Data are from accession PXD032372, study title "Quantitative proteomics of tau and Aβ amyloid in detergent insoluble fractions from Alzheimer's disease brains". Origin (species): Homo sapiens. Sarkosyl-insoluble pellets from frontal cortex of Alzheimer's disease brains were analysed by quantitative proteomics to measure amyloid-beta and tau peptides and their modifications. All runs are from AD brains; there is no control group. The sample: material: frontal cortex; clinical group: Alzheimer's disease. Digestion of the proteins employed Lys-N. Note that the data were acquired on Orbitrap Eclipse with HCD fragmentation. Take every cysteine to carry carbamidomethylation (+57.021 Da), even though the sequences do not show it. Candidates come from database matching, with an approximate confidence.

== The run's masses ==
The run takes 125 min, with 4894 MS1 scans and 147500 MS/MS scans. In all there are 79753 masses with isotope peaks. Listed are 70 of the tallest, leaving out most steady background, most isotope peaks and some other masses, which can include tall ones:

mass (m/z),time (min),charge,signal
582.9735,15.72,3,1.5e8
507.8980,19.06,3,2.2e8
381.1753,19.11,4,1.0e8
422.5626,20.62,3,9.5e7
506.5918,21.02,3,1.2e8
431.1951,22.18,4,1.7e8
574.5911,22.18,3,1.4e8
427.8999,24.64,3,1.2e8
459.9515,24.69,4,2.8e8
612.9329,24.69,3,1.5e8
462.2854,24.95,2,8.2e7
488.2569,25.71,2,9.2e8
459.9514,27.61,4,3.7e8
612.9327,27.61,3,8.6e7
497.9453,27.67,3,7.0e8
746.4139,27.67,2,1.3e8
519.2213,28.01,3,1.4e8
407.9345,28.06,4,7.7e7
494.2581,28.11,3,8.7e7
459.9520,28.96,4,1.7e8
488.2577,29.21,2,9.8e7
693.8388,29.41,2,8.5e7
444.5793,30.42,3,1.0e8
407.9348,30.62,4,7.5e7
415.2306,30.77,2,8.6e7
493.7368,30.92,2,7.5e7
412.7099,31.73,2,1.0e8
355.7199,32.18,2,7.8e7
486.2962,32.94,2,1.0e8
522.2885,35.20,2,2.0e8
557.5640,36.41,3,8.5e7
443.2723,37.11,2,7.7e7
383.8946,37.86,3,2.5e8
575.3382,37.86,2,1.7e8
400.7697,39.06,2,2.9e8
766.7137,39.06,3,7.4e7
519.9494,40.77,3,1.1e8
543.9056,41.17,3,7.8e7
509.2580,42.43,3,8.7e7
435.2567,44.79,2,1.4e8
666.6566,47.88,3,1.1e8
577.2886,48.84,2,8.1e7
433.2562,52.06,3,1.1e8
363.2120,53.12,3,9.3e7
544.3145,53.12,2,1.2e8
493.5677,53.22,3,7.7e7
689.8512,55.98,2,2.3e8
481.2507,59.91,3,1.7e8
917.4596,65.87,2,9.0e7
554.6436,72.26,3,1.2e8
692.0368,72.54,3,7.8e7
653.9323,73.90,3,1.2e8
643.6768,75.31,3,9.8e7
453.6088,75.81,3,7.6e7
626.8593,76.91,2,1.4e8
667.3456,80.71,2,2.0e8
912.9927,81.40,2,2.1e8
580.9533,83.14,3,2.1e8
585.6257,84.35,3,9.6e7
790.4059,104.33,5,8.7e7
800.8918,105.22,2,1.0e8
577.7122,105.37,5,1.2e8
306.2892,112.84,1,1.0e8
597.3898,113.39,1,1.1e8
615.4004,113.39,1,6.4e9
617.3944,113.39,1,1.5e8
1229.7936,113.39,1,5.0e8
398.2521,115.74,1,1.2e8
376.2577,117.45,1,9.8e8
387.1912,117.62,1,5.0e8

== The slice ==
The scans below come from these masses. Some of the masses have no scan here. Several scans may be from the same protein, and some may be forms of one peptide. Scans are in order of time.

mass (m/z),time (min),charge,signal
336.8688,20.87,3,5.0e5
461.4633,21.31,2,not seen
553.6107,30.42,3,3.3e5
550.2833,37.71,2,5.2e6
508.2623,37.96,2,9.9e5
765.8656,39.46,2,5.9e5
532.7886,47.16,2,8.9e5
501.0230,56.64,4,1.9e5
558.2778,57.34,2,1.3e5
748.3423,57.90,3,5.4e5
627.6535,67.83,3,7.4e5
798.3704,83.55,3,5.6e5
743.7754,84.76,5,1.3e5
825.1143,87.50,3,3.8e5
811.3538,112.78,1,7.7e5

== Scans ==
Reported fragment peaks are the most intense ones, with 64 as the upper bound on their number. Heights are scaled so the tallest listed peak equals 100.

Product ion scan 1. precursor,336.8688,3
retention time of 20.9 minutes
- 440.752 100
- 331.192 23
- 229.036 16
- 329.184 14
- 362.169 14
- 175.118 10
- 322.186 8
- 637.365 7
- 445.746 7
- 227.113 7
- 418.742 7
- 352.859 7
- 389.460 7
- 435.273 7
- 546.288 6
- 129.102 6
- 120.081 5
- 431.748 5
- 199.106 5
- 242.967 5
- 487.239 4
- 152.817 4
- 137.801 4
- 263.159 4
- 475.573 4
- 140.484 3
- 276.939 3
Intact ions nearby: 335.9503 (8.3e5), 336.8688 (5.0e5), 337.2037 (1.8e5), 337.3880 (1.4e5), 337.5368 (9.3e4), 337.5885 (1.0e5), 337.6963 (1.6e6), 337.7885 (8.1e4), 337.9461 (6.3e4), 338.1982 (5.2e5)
What each peak is:
| m/z | ion |
|---|---|
| 175.118 | y1 |
| 322.186 | y2 |
| 435.273 | y3 |
| 637.365 | y5 |
| 440.752 | y7++ |
| 431.748 | y7-H2O++ |
| 199.106 | b2-NH3 |
| 331.192 | p-NH3+++ |
| 120.081 | immonium F |
Best match: KSRTTLFR
Certainty: 0.95
Protein: Apoptosis-inducing factor 1, mitochondrial (AIFM1, O95831)

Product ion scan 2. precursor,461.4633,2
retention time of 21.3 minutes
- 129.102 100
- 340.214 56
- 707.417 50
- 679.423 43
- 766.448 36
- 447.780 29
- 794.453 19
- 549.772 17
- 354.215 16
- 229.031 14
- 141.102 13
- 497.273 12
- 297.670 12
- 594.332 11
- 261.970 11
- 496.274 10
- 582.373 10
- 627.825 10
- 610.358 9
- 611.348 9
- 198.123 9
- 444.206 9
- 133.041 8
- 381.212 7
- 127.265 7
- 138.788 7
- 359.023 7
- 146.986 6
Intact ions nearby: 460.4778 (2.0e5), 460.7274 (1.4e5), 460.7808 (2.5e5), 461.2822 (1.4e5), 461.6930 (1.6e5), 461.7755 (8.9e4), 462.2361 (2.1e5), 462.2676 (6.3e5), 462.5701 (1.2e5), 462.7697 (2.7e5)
What each peak is: no ion series assigned
Best match: no reliable match

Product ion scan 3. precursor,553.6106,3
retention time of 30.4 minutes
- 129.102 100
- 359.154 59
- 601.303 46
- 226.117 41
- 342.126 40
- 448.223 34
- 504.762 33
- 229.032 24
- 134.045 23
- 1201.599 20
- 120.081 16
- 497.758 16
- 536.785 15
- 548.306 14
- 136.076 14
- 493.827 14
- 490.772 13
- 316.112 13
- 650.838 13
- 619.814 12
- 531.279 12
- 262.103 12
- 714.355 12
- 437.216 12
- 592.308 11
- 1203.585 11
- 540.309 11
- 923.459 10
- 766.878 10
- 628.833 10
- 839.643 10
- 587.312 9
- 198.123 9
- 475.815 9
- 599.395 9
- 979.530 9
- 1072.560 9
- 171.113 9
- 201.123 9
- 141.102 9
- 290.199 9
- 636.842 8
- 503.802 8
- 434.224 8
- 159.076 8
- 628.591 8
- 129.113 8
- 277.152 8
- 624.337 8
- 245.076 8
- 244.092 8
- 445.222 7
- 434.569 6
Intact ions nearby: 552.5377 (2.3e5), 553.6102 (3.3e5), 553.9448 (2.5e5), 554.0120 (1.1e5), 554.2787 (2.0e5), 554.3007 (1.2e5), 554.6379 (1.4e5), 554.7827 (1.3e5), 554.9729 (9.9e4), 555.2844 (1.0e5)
What each peak is:
| m/z | ion |
|---|---|
| 134.045 | y1 |
| 262.103 | y2 |
| 359.154 | y3 |
| 129.102 | b2++ |
| 599.395 | b6 |
| 1072.560 | b11 |
| 536.785 | b11++ |
| 1201.599 | b12 |
| 601.303 | b12++ |
| 650.838 | b13++ |
| 244.092 | y2-H2O |
| 245.076 | y2-NH3 |
| 342.126 | y3-NH3 |
| 592.308 | b12-H2O++ |
| 159.076 | int SA |
| 198.123 | int PQ-CO |
| 201.123 | int LS |
| 226.117 | int PQ |
| 316.112 | int EGE |
Best match: KKAALSASEGEEVPQD
Certainty: 0.90
Protein: Apoptosis-inducing factor 1, mitochondrial (AIFM1, O95831)

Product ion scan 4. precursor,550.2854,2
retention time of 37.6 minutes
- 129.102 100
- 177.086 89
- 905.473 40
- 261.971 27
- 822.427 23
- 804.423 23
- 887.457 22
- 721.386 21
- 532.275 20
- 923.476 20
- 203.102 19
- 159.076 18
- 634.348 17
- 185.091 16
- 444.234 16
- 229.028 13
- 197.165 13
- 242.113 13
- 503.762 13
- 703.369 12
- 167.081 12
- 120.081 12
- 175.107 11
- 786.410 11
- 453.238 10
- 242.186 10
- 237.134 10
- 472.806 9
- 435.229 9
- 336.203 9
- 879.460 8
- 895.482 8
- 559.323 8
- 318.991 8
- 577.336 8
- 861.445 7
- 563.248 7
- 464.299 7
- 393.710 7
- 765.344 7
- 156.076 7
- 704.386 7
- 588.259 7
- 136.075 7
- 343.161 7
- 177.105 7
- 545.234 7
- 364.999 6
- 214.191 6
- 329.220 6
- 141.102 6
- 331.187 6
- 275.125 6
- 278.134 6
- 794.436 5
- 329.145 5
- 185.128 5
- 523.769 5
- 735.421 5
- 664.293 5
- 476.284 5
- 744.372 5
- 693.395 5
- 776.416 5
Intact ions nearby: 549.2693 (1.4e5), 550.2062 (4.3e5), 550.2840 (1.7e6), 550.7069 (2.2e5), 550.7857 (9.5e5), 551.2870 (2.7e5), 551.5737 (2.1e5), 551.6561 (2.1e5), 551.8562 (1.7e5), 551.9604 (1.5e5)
What each peak is:
| m/z | ion |
|---|---|
| 177.086 | y2 |
| 278.134 | y3 |
| 242.186 | b2 |
| 329.220 | b3 |
| 476.284 | b4 |
| 577.336 | b5 |
| 634.348 | b6 |
| 721.386 | b7 |
| 822.427 | b8 |
| 923.476 | b9 |
| 159.076 | y2-H2O |
| 559.323 | b5-H2O |
| 703.369 | b7-H2O |
| 804.423 | b8-H2O |
| 905.473 | b9-H2O |
| 453.238 | b9-H2O++ |
| 503.762 | b10-H2O++ |
| 214.191 | a2 |
| 693.395 | a7 |
| 794.436 | a8 |
| 895.482 | a9 |
| 175.107 | int TT-CO |
| 185.091 | int TT-H2O |
| 203.102 | int TT |
| 120.081 | immonium F |
Best match: KISFTGSTTTG
Certainty: 0.99
Protein: Succinate-semialdehyde dehydrogenase, mitochondrial (ALDH5A1, P51649)

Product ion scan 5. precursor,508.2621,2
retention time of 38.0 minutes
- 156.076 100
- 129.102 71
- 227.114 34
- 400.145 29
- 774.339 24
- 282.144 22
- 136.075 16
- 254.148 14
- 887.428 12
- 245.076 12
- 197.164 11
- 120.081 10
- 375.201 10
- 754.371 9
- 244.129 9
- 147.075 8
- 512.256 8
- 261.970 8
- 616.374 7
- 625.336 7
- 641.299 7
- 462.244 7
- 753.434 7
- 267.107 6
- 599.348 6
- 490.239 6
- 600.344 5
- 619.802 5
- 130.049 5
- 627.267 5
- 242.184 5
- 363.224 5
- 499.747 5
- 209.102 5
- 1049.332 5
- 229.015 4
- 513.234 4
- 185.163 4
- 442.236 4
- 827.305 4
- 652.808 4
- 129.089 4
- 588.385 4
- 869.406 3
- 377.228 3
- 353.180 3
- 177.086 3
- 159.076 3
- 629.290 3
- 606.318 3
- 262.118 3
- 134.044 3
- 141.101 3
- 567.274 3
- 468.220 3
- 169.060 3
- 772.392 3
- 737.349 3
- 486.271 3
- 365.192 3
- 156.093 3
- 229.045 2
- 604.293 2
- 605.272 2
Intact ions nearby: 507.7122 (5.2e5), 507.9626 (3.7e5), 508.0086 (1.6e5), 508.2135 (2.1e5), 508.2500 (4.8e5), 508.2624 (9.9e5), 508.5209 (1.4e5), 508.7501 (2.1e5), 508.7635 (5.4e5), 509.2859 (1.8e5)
What each peak is:
| m/z | ion |
|---|---|
| 134.044 | y1 |
| 400.145 | y3 |
| 513.234 | y4 |
| 627.267 | y5 |
| 774.339 | y6 |
| 887.428 | y7 |
| 242.184 | b2 |
| 616.374 | b5 |
| 753.434 | b6 |
| 377.228 | b6++ |
| 245.076 | y2-H2O |
| 869.406 | y7-H2O |
| 486.271 | b4-NH3 |
| 599.348 | b5-NH3 |
| 588.385 | a5 |
| 499.747 | p-NH3++ |
| 365.192 | int NIH |
| 375.201 | int LFN |
| 512.256 | int FNIH |
| 120.081 | immonium F |
Best match: KLFNIHED
Certainty: 0.99
Protein: Apoptosis-inducing factor 1, mitochondrial (AIFM1, O95831)

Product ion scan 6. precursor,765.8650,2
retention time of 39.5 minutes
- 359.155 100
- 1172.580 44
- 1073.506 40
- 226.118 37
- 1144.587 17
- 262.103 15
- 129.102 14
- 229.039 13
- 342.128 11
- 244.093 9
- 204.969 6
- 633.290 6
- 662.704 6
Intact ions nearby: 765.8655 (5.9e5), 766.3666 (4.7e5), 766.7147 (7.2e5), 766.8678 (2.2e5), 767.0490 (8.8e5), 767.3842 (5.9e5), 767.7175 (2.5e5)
Compared with scan 3, this peptide measures about 128.09 Da lighter. Recurring here: scan 3's y2 and y3. Moved by the same mass: scan 3's b12 to 1073.506 (b11 here).
What each peak is:
| m/z | ion |
|---|---|
| 262.103 | y2 |
| 359.155 | y3 |
| 1073.506 | b11 |
| 1172.580 | b12 |
| 244.093 | y2-H2O |
| 342.128 | y3-NH3 |
| 1144.587 | a12 |
| 226.118 | int PQ |
Best match: KAALSASEGEEVPQD
Certainty: 0.60
Protein: Apoptosis-inducing factor 1, mitochondrial (AIFM1, O95831), if the peptide is right

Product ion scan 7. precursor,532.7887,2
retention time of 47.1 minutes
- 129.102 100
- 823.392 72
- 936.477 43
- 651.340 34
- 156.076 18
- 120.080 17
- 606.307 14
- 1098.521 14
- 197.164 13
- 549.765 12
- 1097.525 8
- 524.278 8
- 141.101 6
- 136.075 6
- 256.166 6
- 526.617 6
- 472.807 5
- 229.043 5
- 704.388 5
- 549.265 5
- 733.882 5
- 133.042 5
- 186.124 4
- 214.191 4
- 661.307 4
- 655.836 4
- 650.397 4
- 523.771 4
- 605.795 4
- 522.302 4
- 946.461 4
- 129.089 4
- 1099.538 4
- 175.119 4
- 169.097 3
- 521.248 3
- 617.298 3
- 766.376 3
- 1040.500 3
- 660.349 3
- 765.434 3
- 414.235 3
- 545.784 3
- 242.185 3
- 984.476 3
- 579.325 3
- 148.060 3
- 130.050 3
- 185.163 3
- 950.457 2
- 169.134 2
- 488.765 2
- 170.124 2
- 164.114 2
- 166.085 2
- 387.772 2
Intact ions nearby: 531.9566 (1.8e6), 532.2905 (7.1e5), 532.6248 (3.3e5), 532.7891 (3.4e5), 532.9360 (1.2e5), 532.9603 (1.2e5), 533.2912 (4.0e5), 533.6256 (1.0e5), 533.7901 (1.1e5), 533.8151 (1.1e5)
What each peak is:
| m/z | ion |
|---|---|
| 148.060 | y1 |
| 651.340 | y5 |
| 766.376 | y6 |
| 823.392 | y7 |
| 936.477 | y8 |
| 242.185 | b2 |
| 414.235 | b4 |
| 130.050 | y1-H2O |
| 214.191 | a2 |
| 524.278 | p-NH3++ |
| 120.080 | immonium F |
Best match: KIGDFRSLE
Certainty: 0.99
Protein: Apoptosis-inducing factor 1, mitochondrial (AIFM1, O95831)

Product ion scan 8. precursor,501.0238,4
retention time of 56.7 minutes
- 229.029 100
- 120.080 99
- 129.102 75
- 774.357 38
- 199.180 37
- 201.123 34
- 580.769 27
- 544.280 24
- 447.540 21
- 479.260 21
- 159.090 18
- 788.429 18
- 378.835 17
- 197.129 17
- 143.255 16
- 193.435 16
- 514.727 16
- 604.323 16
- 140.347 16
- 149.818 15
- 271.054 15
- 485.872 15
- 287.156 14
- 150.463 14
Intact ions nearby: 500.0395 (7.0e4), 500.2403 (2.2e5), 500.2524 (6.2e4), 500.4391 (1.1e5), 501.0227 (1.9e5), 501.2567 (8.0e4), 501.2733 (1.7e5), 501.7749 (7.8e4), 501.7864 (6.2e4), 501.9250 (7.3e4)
What each peak is: no ion series assigned
Best match: no confident match

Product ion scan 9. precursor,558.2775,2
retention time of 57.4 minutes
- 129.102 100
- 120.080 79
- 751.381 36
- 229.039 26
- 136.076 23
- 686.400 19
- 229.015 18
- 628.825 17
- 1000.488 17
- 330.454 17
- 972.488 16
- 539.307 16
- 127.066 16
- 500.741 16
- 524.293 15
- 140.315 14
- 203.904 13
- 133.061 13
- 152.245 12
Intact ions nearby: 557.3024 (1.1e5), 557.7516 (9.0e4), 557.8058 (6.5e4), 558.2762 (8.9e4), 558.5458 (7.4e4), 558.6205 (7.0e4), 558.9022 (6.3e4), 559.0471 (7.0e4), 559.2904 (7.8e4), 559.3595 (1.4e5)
What each peak is: no ion series assigned
Best match: not identified

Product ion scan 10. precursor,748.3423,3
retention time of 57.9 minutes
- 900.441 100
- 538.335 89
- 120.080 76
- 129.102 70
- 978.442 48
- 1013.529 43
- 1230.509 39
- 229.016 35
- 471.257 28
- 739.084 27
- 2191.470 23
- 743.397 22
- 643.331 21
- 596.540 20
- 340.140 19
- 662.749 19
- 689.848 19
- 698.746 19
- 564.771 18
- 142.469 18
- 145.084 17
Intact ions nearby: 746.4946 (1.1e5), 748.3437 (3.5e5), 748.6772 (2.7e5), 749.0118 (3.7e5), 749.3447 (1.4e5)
What each peak is:
| m/z | ion |
|---|---|
| 1230.509 | y11 |
| 471.257 | b4 |
| 900.441 | b8 |
| 1013.529 | b9 |
| 978.442 | b17++ |
| 120.080 | immonium F |
Best match: KDQVTAQEIFQDNHEDGPTA
Certainty: 0.90
Protein: X-ray repair cross-complementing protein 5 (XRCC5, P13010)

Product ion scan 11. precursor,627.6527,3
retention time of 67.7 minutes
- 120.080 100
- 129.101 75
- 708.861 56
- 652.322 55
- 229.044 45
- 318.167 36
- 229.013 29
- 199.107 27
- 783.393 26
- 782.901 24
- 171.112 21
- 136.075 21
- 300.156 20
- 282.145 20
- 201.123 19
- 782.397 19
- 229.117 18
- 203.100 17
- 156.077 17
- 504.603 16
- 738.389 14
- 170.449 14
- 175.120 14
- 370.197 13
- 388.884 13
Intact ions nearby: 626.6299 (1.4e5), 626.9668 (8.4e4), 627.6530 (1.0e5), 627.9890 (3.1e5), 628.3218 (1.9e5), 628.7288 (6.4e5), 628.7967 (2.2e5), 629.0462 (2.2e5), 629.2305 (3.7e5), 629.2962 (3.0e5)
What each peak is:
| m/z | ion |
|---|---|
| 318.167 | y3 |
| 129.101 | b2++ |
| 652.322 | b11++ |
| 708.861 | b12++ |
| 782.397 | b13++ |
| 203.100 | y2-H2O |
| 300.156 | y3-H2O |
| 171.112 | int PT-CO |
| 199.107 | int PT |
| 201.123 | int DL-CO |
| 229.117 | int DL |
| 120.080 | immonium F |
| 782.901 | b13++ isotope |
Best match: KKDEKTDTLEDLFPTT
Certainty: 0.90
Protein: X-ray repair cross-complementing protein 5 (XRCC5, P13010)

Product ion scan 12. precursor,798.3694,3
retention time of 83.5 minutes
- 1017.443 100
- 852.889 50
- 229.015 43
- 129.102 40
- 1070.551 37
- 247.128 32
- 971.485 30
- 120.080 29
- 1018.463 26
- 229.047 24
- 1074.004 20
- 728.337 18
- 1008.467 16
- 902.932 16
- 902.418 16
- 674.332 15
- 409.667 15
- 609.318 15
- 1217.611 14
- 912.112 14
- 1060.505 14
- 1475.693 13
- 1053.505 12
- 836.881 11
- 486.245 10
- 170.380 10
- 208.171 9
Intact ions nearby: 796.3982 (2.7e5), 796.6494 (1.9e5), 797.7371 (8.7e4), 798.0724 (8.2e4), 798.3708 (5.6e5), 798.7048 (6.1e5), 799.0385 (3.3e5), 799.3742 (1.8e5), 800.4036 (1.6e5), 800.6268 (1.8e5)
What each peak is:
| m/z | ion |
|---|---|
| 247.128 | y2 |
| 971.485 | b10 |
| 486.245 | b10++ |
| 1070.551 | b11 |
| 1217.611 | b12 |
| 609.318 | b12++ |
| 1475.693 | b14 |
| 852.889 | b17++ |
| 902.418 | b18++ |
| 1017.443 | b20++ |
| 1074.004 | b21++ |
| 1053.505 | b11-NH3 |
| 120.080 | immonium F |
Best match: KDKPSGDTAAVFEEGGDVDDLLD
Certainty: 0.90
Protein: X-ray repair cross-complementing protein 5 (XRCC5, P13010)

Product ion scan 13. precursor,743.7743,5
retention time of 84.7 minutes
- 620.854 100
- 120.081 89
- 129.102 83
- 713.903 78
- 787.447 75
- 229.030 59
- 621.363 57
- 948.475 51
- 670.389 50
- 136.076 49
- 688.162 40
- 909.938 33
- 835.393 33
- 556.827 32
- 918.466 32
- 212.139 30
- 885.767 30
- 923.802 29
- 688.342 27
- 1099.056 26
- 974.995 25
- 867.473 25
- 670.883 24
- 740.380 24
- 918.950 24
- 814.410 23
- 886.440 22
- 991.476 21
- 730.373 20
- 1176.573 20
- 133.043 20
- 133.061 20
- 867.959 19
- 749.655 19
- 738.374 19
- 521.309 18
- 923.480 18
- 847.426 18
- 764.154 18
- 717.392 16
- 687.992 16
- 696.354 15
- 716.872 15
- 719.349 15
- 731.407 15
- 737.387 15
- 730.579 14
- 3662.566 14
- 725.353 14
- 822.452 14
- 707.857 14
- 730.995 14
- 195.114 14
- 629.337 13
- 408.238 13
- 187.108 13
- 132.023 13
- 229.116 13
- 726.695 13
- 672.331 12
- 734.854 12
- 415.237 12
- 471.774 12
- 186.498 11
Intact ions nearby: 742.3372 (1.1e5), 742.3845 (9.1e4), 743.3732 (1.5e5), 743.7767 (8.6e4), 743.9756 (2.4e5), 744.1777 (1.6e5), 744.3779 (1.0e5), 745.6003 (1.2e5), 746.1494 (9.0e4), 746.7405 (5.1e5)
What each peak is:
| m/z | ion |
|---|---|
| 415.237 | y7++ |
| 471.774 | y8++ |
| 521.309 | y9++ |
| 556.827 | y10++ |
| 620.854 | y11++ |
| 670.389 | y12++ |
| 713.903 | y13++ |
| 787.447 | y14++ |
| 867.473 | y15++ |
| 1099.056 | y19++ |
| 835.393 | b7 |
| 948.475 | b8 |
| 1176.573 | b10 |
| 909.938 | b16++ |
| 991.476 | b17++ |
| 212.139 | b2-H2O |
| 629.337 | b11-H2O++ |
| 740.380 | p-NH3^5 |
| 187.108 | int SV |
| 229.116 | int ID |
| 120.081 | immonium F |
| 133.043 | immonium C(cam) |
| 136.076 | immonium Y |
Best match: KTNTNEFLIDVDKGENYCFSVQAVIPSRTVNR
Certainty: 0.90
Protein: Tissue factor (F3, P13726)

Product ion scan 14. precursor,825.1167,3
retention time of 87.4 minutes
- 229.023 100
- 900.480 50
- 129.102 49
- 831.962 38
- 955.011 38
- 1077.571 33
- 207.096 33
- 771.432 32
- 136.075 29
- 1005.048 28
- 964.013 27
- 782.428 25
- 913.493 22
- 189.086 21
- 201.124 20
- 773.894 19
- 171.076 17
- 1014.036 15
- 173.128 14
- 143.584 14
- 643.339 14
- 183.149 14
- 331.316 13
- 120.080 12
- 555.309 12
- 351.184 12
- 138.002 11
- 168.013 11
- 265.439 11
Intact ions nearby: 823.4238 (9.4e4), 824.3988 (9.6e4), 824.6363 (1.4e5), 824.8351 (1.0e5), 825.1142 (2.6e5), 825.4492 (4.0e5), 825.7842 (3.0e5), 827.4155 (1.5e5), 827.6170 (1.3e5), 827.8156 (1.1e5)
What each peak is:
| m/z | ion |
|---|---|
| 207.096 | y2 |
| 771.432 | b6 |
| 900.480 | b7 |
| 782.428 | b13++ |
| 831.962 | b14++ |
| 913.493 | b15++ |
| 964.013 | b16++ |
| 1077.571 | b18++ |
| 189.086 | y2-H2O |
| 955.011 | b16-H2O++ |
| 1005.048 | b17-NH3++ |
| 173.128 | int TV-CO |
| 201.124 | int TV |
| 136.075 | immonium Y |
Best match: KTILEWEPKPVNQVYTVQIST
Certainty: 0.90
Protein: Tissue factor (F3, P13726)

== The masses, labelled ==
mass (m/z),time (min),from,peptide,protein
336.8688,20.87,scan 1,KSRTTLFR,AIFM1
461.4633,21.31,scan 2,unassigned,-
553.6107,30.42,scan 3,KKAALSASEGEEVPQD,AIFM1
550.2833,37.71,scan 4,KISFTGSTTTG,ALDH5A1
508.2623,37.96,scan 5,KLFNIHED,AIFM1
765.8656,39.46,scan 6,KAALSASEGEEVPQD (uncertain),"AIFM1, if the peptide is right"
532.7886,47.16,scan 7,KIGDFRSLE,AIFM1
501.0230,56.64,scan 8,unassigned,-
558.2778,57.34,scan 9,unassigned,-
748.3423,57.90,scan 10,KDQVTAQEIFQDNHEDGPTA,XRCC5
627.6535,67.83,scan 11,KKDEKTDTLEDLFPTT,XRCC5
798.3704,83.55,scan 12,KDKPSGDTAAVFEEGGDVDDLLD,XRCC5
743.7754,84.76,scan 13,KTNTNEFLIDVDKGENYCFSVQAVIPSRTVNR,F3
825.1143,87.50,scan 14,KTILEWEPKPVNQVYTVQIST,F3
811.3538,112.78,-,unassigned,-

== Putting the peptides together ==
- Scans 1, 3, 5 and 7: 4 peptides of Apoptosis-inducing factor 1, mitochondrial (AIFM1, O95831). These scans cover residues 111-126, 278-294 and 606-613 of its 613 residues. Scan 6 may belong here too.
- Scans 10, 11 and 12: 3 peptides of X-ray repair cross-complementing protein 5 (XRCC5, P13010). These scans cover residues 465-480, 545-564 and 708-730 of its 732 residues.
- Scans 13 and 14: 2 peptides of Tissue factor (F3, P13726). These scans cover residues 52-72 and 201-232 of its 295 residues.